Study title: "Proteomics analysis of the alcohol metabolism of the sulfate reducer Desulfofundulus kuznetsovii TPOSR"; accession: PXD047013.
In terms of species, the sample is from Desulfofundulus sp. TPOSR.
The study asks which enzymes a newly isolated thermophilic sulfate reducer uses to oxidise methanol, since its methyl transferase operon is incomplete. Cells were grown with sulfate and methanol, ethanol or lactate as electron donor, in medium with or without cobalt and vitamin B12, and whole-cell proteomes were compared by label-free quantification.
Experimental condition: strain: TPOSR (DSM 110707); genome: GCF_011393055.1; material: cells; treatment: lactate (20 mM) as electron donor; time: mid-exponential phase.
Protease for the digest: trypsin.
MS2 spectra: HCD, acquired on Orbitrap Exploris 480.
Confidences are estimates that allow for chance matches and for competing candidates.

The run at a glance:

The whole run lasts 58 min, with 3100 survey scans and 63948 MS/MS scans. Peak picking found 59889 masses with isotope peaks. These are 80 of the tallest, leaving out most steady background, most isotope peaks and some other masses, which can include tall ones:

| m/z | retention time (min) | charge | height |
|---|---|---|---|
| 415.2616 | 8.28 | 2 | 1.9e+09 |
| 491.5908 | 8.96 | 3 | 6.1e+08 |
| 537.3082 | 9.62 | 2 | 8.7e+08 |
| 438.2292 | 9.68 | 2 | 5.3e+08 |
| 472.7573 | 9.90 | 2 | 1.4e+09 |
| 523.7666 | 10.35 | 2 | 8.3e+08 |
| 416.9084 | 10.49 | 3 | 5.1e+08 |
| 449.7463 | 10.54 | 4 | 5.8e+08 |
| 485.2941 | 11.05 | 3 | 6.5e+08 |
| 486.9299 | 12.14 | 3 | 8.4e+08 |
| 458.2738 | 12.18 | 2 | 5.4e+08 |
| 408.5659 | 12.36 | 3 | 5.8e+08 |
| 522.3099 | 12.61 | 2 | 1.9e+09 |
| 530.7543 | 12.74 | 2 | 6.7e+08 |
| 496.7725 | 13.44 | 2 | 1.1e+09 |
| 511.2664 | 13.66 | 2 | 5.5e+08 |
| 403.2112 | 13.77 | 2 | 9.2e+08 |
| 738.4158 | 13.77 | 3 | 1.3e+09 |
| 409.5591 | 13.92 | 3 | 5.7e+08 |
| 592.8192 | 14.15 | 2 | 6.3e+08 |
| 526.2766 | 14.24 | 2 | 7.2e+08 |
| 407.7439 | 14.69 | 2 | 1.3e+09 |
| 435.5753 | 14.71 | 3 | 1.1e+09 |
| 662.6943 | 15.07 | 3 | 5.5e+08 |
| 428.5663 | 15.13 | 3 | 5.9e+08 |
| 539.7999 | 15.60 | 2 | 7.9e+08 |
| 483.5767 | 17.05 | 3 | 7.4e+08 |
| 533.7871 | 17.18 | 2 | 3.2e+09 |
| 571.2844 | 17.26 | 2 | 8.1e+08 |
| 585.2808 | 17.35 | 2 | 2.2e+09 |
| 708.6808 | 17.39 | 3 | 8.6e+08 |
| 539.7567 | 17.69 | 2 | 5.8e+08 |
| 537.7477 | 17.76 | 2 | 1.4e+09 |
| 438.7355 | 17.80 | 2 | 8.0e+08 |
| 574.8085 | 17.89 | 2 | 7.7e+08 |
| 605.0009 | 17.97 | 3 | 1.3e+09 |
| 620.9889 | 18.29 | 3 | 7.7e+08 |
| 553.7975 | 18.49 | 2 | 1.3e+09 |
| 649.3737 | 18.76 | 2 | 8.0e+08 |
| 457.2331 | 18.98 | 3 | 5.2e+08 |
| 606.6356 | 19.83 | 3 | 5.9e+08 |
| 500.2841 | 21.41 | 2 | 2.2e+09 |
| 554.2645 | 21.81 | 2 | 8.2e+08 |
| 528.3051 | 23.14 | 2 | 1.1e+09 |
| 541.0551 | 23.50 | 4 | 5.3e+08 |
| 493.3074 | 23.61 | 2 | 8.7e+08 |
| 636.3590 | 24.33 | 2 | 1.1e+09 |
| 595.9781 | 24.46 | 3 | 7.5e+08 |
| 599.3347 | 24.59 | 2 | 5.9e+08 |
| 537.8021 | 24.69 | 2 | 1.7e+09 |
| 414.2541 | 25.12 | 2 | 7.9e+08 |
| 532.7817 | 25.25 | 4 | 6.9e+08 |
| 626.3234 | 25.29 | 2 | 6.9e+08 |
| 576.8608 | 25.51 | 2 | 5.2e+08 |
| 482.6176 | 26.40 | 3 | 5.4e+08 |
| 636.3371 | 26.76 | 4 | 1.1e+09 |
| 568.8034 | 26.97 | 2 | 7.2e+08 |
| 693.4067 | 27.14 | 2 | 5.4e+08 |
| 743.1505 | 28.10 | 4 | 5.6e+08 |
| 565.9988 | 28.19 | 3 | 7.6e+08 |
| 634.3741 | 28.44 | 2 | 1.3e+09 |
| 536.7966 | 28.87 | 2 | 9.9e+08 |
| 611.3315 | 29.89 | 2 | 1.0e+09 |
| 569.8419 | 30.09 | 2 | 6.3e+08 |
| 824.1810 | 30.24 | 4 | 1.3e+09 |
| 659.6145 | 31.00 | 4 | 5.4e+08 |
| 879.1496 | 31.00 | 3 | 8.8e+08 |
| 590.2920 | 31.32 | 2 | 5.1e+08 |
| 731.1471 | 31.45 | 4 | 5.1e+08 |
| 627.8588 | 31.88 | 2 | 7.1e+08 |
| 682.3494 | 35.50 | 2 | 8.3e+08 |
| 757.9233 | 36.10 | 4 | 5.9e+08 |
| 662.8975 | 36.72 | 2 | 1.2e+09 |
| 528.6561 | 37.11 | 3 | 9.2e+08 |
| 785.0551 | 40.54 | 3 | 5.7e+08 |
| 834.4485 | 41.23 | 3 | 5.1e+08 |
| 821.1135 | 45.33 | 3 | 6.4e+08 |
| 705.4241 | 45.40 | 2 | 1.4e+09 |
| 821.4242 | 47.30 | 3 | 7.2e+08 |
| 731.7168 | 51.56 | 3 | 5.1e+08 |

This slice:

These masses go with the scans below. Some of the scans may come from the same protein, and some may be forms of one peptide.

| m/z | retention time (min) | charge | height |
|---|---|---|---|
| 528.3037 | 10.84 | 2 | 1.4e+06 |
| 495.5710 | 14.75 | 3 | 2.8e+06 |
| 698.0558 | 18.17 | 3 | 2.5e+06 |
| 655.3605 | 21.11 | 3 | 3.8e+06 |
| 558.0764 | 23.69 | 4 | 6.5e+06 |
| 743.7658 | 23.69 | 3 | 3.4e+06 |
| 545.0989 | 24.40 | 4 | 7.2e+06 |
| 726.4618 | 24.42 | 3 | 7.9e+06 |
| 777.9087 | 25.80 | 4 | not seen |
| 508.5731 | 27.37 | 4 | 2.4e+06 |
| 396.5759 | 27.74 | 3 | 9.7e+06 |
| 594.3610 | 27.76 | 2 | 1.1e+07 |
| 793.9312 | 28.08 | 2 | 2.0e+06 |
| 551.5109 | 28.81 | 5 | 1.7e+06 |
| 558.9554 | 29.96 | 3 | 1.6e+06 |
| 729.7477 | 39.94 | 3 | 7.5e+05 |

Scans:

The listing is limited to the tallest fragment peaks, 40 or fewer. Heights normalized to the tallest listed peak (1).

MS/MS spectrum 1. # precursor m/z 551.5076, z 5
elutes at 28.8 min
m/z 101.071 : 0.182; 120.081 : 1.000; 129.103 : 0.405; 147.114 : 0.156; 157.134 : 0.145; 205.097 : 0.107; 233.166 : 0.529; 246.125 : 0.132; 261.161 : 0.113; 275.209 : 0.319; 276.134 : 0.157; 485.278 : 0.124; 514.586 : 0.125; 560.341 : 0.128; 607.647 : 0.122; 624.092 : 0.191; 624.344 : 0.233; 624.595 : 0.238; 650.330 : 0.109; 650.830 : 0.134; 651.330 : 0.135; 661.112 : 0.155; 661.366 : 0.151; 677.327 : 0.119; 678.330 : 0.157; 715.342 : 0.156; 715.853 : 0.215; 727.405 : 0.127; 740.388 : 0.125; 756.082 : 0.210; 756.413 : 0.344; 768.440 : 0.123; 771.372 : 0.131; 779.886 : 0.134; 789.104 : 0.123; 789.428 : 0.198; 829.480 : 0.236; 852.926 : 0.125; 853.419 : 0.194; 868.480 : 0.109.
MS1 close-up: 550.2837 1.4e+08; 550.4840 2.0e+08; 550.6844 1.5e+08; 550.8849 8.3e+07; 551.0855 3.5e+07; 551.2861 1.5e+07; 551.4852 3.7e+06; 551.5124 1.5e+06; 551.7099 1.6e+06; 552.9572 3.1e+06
Leading candidate: LFGAVSSKDIAEALERQHQIAVDKK (prob. 90%)
Assigned peaks: 147.114 is y(1) +K; 275.209 is y(2) +K; 560.341 is y(5) +AVD; 768.440 is y(13) 2+; 868.480 is y(15) 2+ +AE; 756.082 is y(20) 3+; 789.104 is y(21) 3+ +V; 261.161 is b(2) +LF; 129.103 is y(1)-H2O; 233.166 is a(2); 276.134 is int. FGA; 101.071 is imm(Q); 120.081 is imm(F); 756.413 is y(20) 3+ 13C

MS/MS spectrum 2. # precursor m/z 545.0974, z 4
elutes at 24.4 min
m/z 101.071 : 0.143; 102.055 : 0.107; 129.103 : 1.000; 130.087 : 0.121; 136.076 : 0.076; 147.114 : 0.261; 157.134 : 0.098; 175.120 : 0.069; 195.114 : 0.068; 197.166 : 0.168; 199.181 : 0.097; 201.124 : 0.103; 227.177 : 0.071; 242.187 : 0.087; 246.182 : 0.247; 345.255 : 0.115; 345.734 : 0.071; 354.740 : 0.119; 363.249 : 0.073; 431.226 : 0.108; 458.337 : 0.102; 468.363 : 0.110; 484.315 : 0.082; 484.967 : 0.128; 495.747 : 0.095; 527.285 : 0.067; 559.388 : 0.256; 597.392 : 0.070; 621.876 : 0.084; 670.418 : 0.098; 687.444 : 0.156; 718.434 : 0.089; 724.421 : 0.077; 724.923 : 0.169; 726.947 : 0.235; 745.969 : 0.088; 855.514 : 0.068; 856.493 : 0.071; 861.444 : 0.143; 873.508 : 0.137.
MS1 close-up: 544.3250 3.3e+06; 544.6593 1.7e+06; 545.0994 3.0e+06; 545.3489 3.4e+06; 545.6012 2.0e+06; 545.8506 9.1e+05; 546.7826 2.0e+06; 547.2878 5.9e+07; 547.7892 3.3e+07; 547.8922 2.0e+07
Leading candidate: KILLKEPIKQLGEQTLVVK (prob. 99%)
Assigned peaks: 147.114 is y(1) +K; 246.182 is y(2) +V; 345.255 is y(3) +V; 458.337 is y(4) +L; 559.388 is y(5) +T; 687.444 is y(6) +Q; 873.508 is y(8) +GE; 621.876 is y(11) 2+ +KQL; 726.947 is y(13) 2+ +PI; 484.967 is y(13) 3+; 855.514 is y(15) 2+ +KE; 242.187 is b(2) +KI; 363.249 is b(6) 2+; 745.969 is b(13) 2+; 129.103 is y(1)-H2O; 130.087 is y(1)-NH3; 670.418 is y(6)-NH3; 718.434 is y(13)-NH3 2+; 354.740 is b(6)-NH3 2+; 199.181 is int. IL-CO; 227.177 is int. IL; 484.315 is int. LLKE; 101.071 is imm(Q); 102.055 is imm(E)

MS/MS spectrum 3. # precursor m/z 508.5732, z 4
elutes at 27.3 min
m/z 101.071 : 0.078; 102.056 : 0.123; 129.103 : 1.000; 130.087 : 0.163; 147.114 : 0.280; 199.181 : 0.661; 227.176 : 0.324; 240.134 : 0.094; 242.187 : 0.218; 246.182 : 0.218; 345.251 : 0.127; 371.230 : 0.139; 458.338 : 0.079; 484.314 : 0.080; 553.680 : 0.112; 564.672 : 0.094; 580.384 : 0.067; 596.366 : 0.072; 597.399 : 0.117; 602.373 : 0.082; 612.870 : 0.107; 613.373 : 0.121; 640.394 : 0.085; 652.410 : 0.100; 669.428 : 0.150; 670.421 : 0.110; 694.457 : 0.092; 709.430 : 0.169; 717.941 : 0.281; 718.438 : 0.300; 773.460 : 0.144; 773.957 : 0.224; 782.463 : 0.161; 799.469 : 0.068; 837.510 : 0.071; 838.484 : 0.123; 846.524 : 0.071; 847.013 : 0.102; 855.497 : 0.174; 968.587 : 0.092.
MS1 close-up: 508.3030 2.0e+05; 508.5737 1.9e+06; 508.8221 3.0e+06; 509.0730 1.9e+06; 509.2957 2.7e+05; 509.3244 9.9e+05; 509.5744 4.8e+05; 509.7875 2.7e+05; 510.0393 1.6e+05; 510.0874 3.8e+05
Compared with scan 2, this peptide measures about 146.10 Da lighter. Recurring here: that scan's y(1), y(2), y(3) and y(4). Shifted by that mass, divided by the ion's charge: that scan's y(15) 2+ to 782.463 (y(14) 2+ here).
Leading candidate: ILLKEPIKQLGEQT(-h2o)LVVK (prob. 70%) or ILLKEPIKQLGE(-h2o)QTLVVK (prob. 20%)
Assigned peaks, taking the likeliest candidate: 147.114 is y(1) +K; 246.182 is y(2) +V; 345.251 is y(3) +V; 458.338 is y(4) +L; 669.428 is y(6) +QT(-h2o); 855.497 is y(8) +GE; 968.587 is y(9) +L; 612.870 is y(11) 2+ +KQ; 717.941 is y(13) 2+ +PI; 782.463 is y(14) 2+ +E; 564.672 is y(15) 3+ +K; 602.373 is y(16) 3+ +L; 227.176 is b(2) +IL; 597.399 is b(5) +LKE; 694.457 is b(6) +P; 129.103 is y(1)-H2O; 130.087 is y(1)-NH3; 652.410 is y(6)-NH3; 709.430 is y(13)-NH3 2+; 773.460 is y(14)-H2O 2+; 837.510 is y(15)-H2O 2+; 580.384 is b(10)-NH3 2+; 199.181 is a(2); 242.187 is int. LK; 371.230 is int. LKE; 484.314 is int. LLKE; 101.071 is imm(Q); 102.056 is imm(E); 613.373 is y(11) 2+ 13C; 718.438 is y(13) 2+ 13C; 773.957 is y(14)-H2O 2+ 13C

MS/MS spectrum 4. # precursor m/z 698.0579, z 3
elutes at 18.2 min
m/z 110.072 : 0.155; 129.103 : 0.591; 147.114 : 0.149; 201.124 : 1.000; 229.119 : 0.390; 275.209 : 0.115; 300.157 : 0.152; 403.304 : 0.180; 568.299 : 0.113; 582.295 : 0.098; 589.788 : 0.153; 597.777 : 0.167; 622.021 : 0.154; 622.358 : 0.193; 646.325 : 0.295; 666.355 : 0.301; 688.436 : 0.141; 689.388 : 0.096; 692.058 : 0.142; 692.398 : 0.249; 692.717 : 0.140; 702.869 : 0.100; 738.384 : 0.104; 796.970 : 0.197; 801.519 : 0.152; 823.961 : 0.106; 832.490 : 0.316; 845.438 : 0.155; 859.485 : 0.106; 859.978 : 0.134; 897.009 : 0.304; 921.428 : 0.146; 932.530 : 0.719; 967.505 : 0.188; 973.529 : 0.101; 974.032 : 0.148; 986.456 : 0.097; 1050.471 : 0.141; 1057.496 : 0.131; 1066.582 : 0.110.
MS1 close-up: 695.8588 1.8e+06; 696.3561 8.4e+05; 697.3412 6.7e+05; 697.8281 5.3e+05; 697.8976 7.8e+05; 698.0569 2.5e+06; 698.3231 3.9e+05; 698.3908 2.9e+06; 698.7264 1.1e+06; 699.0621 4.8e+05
Leading candidate: DIAEALERQHQIAVDKKK (prob. 99%)
Assigned peaks: 147.114 is y(1) +K; 275.209 is y(2) +K; 403.304 is y(3) +K; 688.436 is y(6) +AVD; 801.519 is y(7) +I; 796.970 is y(13) 2+; 832.490 is y(14) 2+ +A; 897.009 is y(15) 2+ +E; 932.530 is y(16) 2+ +A; 622.021 is y(16) 3+; 229.119 is b(2) +DI; 300.157 is b(3) +A; 582.295 is b(10) 2+; 646.325 is b(11) 2+ +Q; 702.869 is b(12) 2+ +I; 738.384 is b(13) 2+ +A; 845.438 is b(15) 2+ +VD; 973.529 is b(17) 2+ +KK; 129.103 is y(1)-H2O; 201.124 is a(2); 692.058 is precursor-H2O 3+; 110.072 is imm(H); 622.358 is y(16) 3+ 13C; 692.398 is precursor-H2O 3+ 13C; 974.032 is b(17) 2+ 13C

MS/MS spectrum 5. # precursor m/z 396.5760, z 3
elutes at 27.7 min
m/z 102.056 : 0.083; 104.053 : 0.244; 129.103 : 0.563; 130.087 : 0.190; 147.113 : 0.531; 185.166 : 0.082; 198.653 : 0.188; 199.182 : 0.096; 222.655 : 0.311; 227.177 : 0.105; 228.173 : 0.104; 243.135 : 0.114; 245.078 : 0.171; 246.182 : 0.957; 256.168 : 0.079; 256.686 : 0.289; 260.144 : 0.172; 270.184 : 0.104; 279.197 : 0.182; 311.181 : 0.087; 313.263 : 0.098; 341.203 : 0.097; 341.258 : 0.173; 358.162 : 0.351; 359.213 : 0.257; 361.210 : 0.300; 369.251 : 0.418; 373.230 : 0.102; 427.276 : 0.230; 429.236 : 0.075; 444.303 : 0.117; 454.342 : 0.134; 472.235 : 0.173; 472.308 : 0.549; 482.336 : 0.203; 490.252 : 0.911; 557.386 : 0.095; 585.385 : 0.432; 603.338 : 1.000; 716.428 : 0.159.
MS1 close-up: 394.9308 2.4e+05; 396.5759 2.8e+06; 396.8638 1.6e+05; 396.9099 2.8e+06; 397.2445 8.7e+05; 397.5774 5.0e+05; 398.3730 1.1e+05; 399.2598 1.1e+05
Leading candidate: MKVILLEDVK (prob. 99%)
Assigned peaks: 147.113 is y(1) +K; 246.182 is y(2) +V; 361.210 is y(3) +D; 490.252 is y(4) +E; 603.338 is y(5) +L; 716.428 is y(6) +L; 260.144 is b(2) +MK; 359.213 is b(3) +V; 585.385 is b(5) +IL; 129.103 is y(1)-H2O; 130.087 is y(1)-NH3; 228.173 is y(2)-H2O; 341.203 is b(3)-H2O; 557.386 is a(5); 199.182 is int. IL-CO; 227.177 is int. IL; 243.135 is int. LE; 245.078 is int. ED; 341.258 is int. KVI; 358.162 is int. LED; 454.342 is int. KVIL; 102.056 is imm(E); 104.053 is imm(M)

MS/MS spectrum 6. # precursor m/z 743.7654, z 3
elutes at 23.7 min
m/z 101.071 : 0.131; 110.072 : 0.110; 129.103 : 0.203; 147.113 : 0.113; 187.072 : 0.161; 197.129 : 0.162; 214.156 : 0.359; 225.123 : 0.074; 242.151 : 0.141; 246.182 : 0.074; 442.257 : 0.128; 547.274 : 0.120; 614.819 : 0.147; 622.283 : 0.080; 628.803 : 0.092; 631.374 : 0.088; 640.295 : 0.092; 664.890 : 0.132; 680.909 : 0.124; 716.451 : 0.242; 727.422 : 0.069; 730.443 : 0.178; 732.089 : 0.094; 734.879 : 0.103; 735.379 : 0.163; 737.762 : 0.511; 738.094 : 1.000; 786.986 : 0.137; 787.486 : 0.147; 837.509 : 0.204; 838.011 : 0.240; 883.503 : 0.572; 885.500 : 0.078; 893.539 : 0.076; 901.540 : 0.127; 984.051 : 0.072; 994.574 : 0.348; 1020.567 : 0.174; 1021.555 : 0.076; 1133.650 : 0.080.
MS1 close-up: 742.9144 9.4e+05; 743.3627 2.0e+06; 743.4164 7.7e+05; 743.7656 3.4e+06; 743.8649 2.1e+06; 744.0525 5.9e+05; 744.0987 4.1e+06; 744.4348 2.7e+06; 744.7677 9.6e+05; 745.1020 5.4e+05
Leading candidate: QLGEQTLVVKLHPNVQAQVK (prob. 99%)
Assigned peaks: 147.113 is y(1) +K; 246.182 is y(2) +V; 883.503 is y(8); 442.257 is y(8) 2+; 1020.567 is y(9) +H; 1133.650 is y(10) +L; 631.374 is y(11) 2+ +K; 680.909 is y(12) 2+ +V; 730.443 is y(13) 2+ +V; 786.986 is y(14) 2+ +L; 837.509 is y(15) 2+ +T; 901.540 is y(16) 2+ +Q; 994.574 is y(18) 2+ +GE; 242.151 is b(2) +QL; 129.103 is y(1)-H2O; 225.123 is b(2)-NH3; 640.295 is b(6)-NH3; 664.890 is b(12)-H2O 2+; 984.051 is b(18)-NH3 2+; 101.071 is a(1); 214.156 is a(2); 737.762 is precursor-H2O 3+; 738.094 is precursor-NH3 3+; 187.072 is int. GE; 110.072 is imm(H); 787.486 is y(14) 2+ 13C; 838.011 is y(15) 2+ 13C

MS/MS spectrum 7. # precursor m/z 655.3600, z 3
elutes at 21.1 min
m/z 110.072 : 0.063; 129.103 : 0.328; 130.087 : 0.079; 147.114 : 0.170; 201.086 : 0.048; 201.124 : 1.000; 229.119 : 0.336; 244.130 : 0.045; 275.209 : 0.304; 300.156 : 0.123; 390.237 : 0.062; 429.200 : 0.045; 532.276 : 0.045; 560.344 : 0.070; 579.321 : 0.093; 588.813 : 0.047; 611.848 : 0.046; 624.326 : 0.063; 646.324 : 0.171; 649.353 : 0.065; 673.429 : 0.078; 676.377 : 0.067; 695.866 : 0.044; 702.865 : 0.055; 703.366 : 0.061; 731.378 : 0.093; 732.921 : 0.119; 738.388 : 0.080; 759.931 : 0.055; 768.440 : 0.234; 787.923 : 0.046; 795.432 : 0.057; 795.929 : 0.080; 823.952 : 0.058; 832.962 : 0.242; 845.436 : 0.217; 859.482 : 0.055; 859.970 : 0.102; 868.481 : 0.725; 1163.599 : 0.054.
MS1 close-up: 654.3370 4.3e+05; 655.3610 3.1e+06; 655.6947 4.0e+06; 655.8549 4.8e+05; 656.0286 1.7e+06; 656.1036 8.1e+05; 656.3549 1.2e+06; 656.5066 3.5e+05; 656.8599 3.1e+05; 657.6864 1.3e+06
Relative to scan 4, this peptide measures about 128.09 Da lighter. Recurring here: that scan's b(2), b(3), b(11) 2+, b(12) 2+, b(13) 2+, b(15) 2+, y(1) and y(2). Moved by the same mass, divided by the ion's charge: scan 4's y(6) to 560.344 (y(5) here), y(7) to 673.429 (y(6) here), y(13) 2+ to 732.921 (y(12) 2+ here), y(14) 2+ to 768.440 (y(13) 2+ here), y(15) 2+ to 832.962 (y(14) 2+ here).
Leading candidate: DIAEALERQHQIAVDKK (prob. 99%)
Assigned peaks: 147.114 is y(1) +K; 275.209 is y(2) +K; 390.237 is y(3) +D; 560.344 is y(5) +AV; 673.429 is y(6) +I; 676.377 is y(11) 2+; 732.921 is y(12) 2+ +L; 768.440 is y(13) 2+ +A; 832.962 is y(14) 2+ +E; 868.481 is y(15) 2+ +A; 579.321 is y(15) 3+; 229.119 is b(2) +DI; 300.156 is b(3) +A; 429.200 is b(4) +E; 646.324 is b(11) 2+; 702.865 is b(12) 2+ +I; 738.388 is b(13) 2+ +A; 787.923 is b(14) 2+ +V; 845.436 is b(15) 2+ +D; 129.103 is y(1)-H2O; 130.087 is y(1)-NH3; 759.931 is y(13)-NH3 2+; 823.952 is y(14)-H2O 2+; 859.482 is y(15)-H2O 2+; 859.970 is y(15)-NH3 2+; 201.124 is a(2); 649.353 is precursor-H2O 3+; 201.086 is int. AE; 244.130 is int. DK; 110.072 is imm(H); 703.366 is b(12) 2+ 13C

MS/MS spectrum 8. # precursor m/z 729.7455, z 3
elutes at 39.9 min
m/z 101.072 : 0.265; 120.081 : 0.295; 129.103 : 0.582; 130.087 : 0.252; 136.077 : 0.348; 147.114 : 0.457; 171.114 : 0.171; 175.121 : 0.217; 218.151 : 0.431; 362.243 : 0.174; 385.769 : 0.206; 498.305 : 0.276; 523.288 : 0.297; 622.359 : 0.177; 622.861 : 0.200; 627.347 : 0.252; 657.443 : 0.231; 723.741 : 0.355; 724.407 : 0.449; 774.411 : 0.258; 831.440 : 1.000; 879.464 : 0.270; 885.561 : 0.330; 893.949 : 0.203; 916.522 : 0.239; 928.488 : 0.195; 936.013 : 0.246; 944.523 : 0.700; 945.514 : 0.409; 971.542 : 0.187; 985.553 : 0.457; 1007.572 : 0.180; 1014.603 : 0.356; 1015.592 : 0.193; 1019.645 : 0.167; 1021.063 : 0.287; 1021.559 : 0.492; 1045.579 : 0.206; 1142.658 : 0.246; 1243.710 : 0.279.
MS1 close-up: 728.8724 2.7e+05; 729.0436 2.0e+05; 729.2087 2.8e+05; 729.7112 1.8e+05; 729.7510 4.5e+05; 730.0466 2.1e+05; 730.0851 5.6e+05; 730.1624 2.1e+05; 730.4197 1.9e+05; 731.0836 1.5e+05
Leading candidate: RLIDEFGLTQEDIARLVAK (prob. 99%)
Assigned peaks: 147.114 is y(1) +K; 218.151 is y(2) +A; 657.443 is y(6); 385.769 is y(7) 2+ +I; 885.561 is y(8) +D; 1014.603 is y(9) +E; 1142.658 is y(10) +Q; 1243.710 is y(11) +T; 622.359 is y(11) 2+; 498.305 is b(4); 627.347 is b(5) +E; 774.411 is b(6) +F; 831.440 is b(7) +G; 944.523 is b(8) +L; 1045.579 is b(9) +T; 523.288 is b(9) 2+; 879.464 is b(15) 2+; 936.013 is b(16) 2+ +L; 985.553 is b(17) 2+ +V; 1021.063 is b(18) 2+ +A; 129.103 is y(1)-H2O; 130.087 is y(1)-NH3; 723.741 is precursor-H2O 3+; 171.114 is int. GL; 101.072 is imm(Q); 120.081 is imm(F); 622.861 is y(11) 2+ 13C; 1021.559 is b(18) 2+ 13C

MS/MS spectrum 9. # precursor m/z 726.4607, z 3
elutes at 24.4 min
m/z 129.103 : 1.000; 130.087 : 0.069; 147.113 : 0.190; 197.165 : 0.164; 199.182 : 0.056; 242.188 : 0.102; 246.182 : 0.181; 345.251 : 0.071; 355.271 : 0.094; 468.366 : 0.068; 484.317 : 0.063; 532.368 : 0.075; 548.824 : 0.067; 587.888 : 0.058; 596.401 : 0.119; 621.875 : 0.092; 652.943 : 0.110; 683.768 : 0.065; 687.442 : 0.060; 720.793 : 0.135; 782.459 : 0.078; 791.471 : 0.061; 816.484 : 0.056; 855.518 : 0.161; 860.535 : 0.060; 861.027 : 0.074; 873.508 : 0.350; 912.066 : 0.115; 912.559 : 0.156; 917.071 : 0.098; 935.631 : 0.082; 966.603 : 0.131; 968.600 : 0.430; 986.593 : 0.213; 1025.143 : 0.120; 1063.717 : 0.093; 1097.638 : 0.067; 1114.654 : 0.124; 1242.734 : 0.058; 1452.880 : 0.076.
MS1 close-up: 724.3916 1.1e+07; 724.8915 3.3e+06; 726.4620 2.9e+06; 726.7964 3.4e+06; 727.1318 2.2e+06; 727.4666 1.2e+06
The same neutral mass as scan 2, in a different charge state and at about the same time. The peaks in common include that scan's b(2), y(1), y(2), y(3), y(6), y(8), y(11) 2+ and y(15) 2+.
Leading candidate: KILLKEPIKQLGEQTLVVK (prob. 99%)
Assigned peaks: 147.113 is y(1) +K; 246.182 is y(2) +V; 345.251 is y(3) +V; 687.442 is y(6) +QTL; 816.484 is y(7) +E; 873.508 is y(8) +G; 986.593 is y(9) +L; 1114.654 is y(10) +Q; 1242.734 is y(11) +K; 621.875 is y(11) 2+; 1452.880 is y(13) +PI; 791.471 is y(14) 2+ +E; 855.518 is y(15) 2+ +K; 912.066 is y(16) 2+ +L; 968.600 is y(17) 2+ +L; 1025.143 is y(18) 2+ +I; 683.768 is y(18) 3+; 242.188 is b(2) +KI; 355.271 is b(3) +L; 935.631 is b(8); 1063.717 is b(9) +K; 532.368 is b(9) 2+; 596.401 is b(10) 2+ +Q; 652.943 is b(11) 2+ +L; 860.535 is b(15) 2+; 917.071 is b(16) 2+ +L; 966.603 is b(17) 2+ +V; 129.103 is y(1)-H2O; 130.087 is y(1)-NH3; 1097.638 is y(10)-NH3; 548.824 is y(10)-H2O 2+; 782.459 is y(14)-H2O 2+; 587.888 is b(10)-NH3 2+; 720.793 is precursor-NH3 3+; 484.317 is int. LLKE

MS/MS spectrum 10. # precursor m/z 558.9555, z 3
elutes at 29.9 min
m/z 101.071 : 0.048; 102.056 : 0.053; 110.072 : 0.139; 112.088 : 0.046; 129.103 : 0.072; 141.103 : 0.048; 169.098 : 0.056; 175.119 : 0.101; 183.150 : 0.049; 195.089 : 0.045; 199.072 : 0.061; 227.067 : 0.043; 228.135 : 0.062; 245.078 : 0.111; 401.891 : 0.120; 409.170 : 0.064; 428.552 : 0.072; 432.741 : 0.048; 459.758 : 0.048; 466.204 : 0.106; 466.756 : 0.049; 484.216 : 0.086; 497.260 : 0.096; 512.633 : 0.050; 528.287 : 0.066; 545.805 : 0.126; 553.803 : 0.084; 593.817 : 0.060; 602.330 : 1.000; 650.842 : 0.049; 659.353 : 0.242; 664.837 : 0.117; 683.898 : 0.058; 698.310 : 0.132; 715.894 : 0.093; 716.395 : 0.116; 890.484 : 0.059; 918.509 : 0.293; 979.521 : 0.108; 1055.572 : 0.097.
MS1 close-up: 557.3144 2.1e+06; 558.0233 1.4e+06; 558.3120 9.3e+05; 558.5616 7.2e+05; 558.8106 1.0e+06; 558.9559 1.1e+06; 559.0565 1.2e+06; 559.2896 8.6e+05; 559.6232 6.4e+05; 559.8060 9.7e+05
Leading candidate: EDLNPLEEAVAYRR (prob. 99%)
Assigned peaks: 175.119 is y(1) +R; 432.741 is y(7) 2+; 497.260 is y(8) 2+ +E; 553.803 is y(9) 2+ +L; 602.330 is y(10) 2+ +P; 659.353 is y(11) 2+ +N; 715.894 is y(12) 2+ +L; 245.078 is b(2) +ED; 593.817 is y(10)-NH3 2+; 650.842 is y(11)-NH3 2+; 227.067 is b(2)-H2O; 102.056 is a(1); 228.135 is int. LN; 112.088 is imm(R-NH3); 716.395 is y(12) 2+ 13C

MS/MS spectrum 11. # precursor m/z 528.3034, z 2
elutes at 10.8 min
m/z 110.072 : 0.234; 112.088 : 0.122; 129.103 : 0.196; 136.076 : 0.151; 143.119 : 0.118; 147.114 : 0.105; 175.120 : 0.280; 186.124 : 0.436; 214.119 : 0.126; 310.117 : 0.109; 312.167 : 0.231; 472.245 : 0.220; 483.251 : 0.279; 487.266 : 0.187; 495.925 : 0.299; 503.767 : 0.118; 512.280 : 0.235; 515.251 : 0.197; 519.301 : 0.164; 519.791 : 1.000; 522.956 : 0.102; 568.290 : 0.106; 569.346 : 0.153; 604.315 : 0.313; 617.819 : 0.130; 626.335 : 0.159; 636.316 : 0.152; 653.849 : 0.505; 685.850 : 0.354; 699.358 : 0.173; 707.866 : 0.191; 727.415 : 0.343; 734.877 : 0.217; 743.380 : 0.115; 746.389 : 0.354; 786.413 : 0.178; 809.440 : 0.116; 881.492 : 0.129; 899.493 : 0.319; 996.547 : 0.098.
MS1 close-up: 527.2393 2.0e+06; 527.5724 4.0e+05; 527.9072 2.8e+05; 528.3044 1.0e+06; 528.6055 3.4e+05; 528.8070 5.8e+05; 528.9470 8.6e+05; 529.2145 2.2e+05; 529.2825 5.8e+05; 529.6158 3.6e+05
Leading candidate: RLAVEASPGR (prob. 99%)
Assigned peaks: 175.120 is y(1) +R; 487.266 is y(5); 786.413 is y(8) +AVE; 899.493 is y(9) +L; 569.346 is b(5); 727.415 is b(7) +AS; 881.492 is b(9) +PG; 312.167 is y(3)-NH3; 519.301 is precursor-H2O 2+; 519.791 is precursor-NH3 2+; 112.088 is imm(R-NH3)

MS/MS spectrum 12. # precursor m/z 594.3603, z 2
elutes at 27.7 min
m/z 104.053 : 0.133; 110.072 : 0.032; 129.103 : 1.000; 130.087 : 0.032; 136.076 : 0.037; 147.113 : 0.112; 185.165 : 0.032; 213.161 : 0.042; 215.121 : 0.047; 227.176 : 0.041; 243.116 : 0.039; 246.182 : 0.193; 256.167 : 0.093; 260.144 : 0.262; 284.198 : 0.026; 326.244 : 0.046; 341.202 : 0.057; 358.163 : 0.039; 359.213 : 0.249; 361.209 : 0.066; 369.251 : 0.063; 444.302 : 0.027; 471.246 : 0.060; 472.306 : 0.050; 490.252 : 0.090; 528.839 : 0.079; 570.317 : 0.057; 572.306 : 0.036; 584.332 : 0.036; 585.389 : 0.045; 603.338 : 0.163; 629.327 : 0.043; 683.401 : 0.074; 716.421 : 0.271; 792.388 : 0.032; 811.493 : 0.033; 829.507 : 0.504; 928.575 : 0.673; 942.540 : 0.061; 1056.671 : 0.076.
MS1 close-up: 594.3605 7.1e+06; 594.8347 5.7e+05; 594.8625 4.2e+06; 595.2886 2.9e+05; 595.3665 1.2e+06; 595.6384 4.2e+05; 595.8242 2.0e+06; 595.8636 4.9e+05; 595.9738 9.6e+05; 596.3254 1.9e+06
Same neutral mass as scan 5, at another charge and at about the same time. Recurring here: scan 5's b(2), b(3), y(1), y(2), y(3), y(4), y(5) and y(6).
Leading candidate: MKVILLEDVK (prob. 99%)
Assigned peaks: 147.113 is y(1) +K; 246.182 is y(2) +V; 361.209 is y(3) +D; 490.252 is y(4) +E; 603.338 is y(5) +L; 716.421 is y(6) +L; 829.507 is y(7) +I; 928.575 is y(8) +V; 1056.671 is y(9) +K; 528.839 is y(9) 2+; 260.144 is b(2) +MK; 359.213 is b(3) +V; 942.540 is b(8); 129.103 is y(1)-H2O; 130.087 is y(1)-NH3; 811.493 is y(7)-H2O; 243.116 is b(2)-NH3; 341.202 is b(3)-H2O; 185.165 is int. VI-CO; 213.161 is int. VI; 227.176 is int. IL; 326.244 is int. VIL; 358.163 is int. LED; 471.246 is int. LLED; 104.053 is imm(M)

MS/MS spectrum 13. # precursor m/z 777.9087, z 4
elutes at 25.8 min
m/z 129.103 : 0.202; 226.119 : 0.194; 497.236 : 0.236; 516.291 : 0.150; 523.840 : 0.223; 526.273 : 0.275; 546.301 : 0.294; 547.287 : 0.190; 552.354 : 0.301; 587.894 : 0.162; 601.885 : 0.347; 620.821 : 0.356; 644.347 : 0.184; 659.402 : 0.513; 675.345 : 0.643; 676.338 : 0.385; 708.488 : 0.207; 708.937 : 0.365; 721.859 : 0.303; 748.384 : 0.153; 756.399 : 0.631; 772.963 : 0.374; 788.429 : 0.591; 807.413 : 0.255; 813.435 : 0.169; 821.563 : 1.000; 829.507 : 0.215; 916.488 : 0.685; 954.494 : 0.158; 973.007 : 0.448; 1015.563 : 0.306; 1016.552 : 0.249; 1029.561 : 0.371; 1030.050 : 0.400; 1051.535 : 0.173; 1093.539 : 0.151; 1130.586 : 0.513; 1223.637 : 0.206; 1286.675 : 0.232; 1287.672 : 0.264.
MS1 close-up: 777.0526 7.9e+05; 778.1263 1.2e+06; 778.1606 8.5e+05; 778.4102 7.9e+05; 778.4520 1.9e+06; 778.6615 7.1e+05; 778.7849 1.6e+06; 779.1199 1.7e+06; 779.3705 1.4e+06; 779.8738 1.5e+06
Leading candidate: LLYHHPVTGQVVAREEDIPFYQNQVR (prob. 60%)
Assigned peaks: 516.291 is y(4); 644.347 is y(5) +Q; 807.413 is y(6) +Y; 954.494 is y(7) +F; 1051.535 is y(8) +P; 526.273 is y(8) 2+; 973.007 is b(17) 2+; 1029.561 is b(18) 2+ +I
Probably co-isolated: IGKKPIALPQGVDVQIEGNTVR, charge 3, m/z 778.12; its peaks: 546.301 is y(5); 675.345 is y(6); 788.429 is y(7); 821.563 is b(8); 916.488 is y(8); 1015.563 is y(9); 1130.586 is y(10); 1286.675 is y(12)

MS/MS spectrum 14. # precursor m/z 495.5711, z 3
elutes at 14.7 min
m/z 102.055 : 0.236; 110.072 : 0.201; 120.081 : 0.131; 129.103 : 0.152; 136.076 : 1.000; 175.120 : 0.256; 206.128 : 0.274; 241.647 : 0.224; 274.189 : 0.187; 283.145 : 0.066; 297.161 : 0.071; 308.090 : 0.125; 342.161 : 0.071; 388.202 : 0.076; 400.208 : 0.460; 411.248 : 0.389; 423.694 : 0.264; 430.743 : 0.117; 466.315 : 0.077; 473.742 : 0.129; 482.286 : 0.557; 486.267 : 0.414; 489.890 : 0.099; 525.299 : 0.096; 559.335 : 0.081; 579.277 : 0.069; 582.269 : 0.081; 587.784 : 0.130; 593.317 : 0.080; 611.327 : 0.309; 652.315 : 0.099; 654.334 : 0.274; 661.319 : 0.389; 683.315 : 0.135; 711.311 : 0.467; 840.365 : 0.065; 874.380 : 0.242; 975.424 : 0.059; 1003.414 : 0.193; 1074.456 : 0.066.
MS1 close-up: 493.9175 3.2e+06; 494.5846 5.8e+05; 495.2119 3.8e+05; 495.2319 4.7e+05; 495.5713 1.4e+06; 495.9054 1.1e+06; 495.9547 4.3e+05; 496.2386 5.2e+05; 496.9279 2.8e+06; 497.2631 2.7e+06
Leading candidate: YFRDEYEAHVR (prob. 99%)
Assigned peaks: 175.120 is y(1) +R; 274.189 is y(2) +V; 411.248 is y(3) +H; 206.128 is y(3) 2+; 482.286 is y(4) +A; 241.647 is y(4) 2+; 611.327 is y(5) +E; 587.784 is y(9) 2+; 661.319 is y(10) 2+ +F; 582.269 is b(4); 711.311 is b(5) +E; 874.380 is b(6) +Y; 1003.414 is b(7) +E; 1074.456 is b(8) +A; 593.317 is y(5)-H2O; 297.161 is y(5)-H2O 2+; 579.277 is y(9)-NH3 2+; 652.315 is y(10)-H2O 2+; 283.145 is a(2); 683.315 is a(5); 975.424 is a(7); 489.890 is precursor-NH3 3+; 102.055 is imm(E); 110.072 is imm(H); 120.081 is imm(F); 136.076 is imm(Y)

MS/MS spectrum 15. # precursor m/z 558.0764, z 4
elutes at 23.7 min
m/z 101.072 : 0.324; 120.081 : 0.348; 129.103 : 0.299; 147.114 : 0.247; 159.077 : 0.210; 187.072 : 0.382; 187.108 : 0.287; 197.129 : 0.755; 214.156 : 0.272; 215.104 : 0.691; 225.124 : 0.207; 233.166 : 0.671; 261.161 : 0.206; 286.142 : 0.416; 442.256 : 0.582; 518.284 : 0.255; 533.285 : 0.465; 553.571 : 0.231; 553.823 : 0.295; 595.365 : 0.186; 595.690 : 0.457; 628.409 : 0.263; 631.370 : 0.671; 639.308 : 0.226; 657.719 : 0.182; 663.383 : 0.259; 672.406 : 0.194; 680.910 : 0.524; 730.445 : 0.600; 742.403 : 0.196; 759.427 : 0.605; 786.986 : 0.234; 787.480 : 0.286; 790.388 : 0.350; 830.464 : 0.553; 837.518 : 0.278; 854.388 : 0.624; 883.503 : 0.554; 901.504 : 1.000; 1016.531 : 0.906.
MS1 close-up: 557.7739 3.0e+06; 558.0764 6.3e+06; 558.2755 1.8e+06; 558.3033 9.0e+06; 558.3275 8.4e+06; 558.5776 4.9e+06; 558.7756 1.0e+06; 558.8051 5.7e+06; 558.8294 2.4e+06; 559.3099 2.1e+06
Same neutral mass as scan 6, at another charge and at about the same time. Shared peaks include scan 6's y(1), y(8), y(8) 2+, y(11) 2+, y(12) 2+, y(13) 2+, y(14) 2+ and y(15) 2+.
Leading candidate: QLGEQTLVVKLHPNVQAQVK (prob. 90%)
Assigned peaks: 147.114 is y(1) +K; 672.406 is y(6); 883.503 is y(8) +PN; 442.256 is y(8) 2+; 631.370 is y(11) 2+ +KLH; 680.910 is y(12) 2+ +V; 730.445 is y(13) 2+ +V; 786.986 is y(14) 2+ +L; 837.518 is y(15) 2+ +T; 663.383 is y(18) 3+ +GEQ; 129.103 is y(1)-H2O; 225.124 is b(2)-NH3; 639.308 is b(6)-H2O; 101.072 is a(1); 214.156 is a(2); 553.571 is precursor-H2O 4+; 553.823 is precursor-NH3 4+; 787.480 is y(14) 2+ 13C

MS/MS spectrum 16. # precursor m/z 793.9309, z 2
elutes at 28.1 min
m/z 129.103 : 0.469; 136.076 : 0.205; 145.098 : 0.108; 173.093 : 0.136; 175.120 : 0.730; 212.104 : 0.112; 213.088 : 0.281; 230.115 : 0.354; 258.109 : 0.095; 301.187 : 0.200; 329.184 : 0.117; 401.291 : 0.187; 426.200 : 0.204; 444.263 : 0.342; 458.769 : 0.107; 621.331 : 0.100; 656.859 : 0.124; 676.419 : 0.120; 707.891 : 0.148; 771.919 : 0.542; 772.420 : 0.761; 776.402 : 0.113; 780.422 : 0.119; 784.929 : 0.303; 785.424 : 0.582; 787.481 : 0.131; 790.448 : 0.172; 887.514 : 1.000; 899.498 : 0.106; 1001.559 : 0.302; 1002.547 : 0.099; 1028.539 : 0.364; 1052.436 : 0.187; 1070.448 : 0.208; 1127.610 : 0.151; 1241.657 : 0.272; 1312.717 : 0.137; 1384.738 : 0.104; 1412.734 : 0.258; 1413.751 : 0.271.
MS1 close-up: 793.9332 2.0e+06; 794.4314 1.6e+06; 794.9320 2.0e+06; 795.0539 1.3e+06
Leading candidate: TGGLNVRETEELIR (prob. 60%)
Assigned peaks: 175.120 is y(1) +R; 401.291 is y(3) +LI; 329.184 is b(4); 1412.734 is b(13); 1028.539 is y(8)-NH3; 1127.610 is y(9)-NH3; 1241.657 is y(10)-NH3; 621.331 is y(10)-NH3 2+; 426.200 is b(5)-NH3; 301.187 is a(4); 1384.738 is a(13); 784.929 is precursor-H2O 2+; 785.424 is precursor-NH3 2+

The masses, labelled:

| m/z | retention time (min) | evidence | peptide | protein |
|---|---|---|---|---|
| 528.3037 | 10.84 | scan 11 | RLAVEASPGR | rplI |
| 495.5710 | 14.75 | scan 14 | YFRDEYEAHVR | NADH-quinone oxidoreductase subunit F (A0A1M6KRM0) |
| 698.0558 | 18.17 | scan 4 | DIAEALERQHQIAVDKKK | rplI |
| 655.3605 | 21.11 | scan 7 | DIAEALERQHQIAVDKK | rplI |
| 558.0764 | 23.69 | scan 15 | QLGEQTLVVKLHPNVQAQVK | rplI |
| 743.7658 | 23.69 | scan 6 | QLGEQTLVVKLHPNVQAQVK | rplI |
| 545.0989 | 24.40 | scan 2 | KILLKEPIKQLGEQTLVVK | rplI |
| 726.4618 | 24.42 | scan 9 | KILLKEPIKQLGEQTLVVK | rplI |
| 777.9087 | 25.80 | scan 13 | LLYHHPVTGQVVAREEDIPFYQNQVR (uncertain) | NADH-quinone oxidoreductase subunit F (A0A1M6KRM0), if the peptide is right |
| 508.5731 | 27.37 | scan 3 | ILLKEPIKQLGEQT(-h2o)LVVK (site uncertain) | rplI |
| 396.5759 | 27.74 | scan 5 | MKVILLEDVK | rplI |
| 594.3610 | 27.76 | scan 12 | MKVILLEDVK | rplI |
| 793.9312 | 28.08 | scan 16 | TGGLNVRETEELIR (uncertain) | Chromosome partitioning protein, ParB family (A0A1M6D2E4), if the peptide is right |
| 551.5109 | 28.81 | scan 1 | LFGAVSSKDIAEALERQHQIAVDKK | rplI |
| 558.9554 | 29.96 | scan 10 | EDLNPLEEAVAYRR | Chromosome partitioning protein, ParB family (A0A1M6D2E4) |
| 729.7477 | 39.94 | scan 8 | RLIDEFGLTQEDIARLVAK | Chromosome partitioning protein, ParB family (A0A1M6D2E4) |

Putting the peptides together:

- Scans 1, 2, 3, 4, 5, 6, 7, 9, 11, 12 and 15: 8 peptides of Large ribosomal subunit protein bL9 (rplI, A0A1M6D412, Desulfofundulus thermosubterraneus). These scans cover residues 1-10, 34-43 and 89-142 of its 149 residues.
- Scans 8 and 10: 2 peptides of Chromosome partitioning protein, ParB family (SAMN02745219_00801, A0A1M6D2E4, Desulfofundulus thermosubterraneus). These scans cover residues 120-151 of its 291 residues. Scan 16 may belong here too.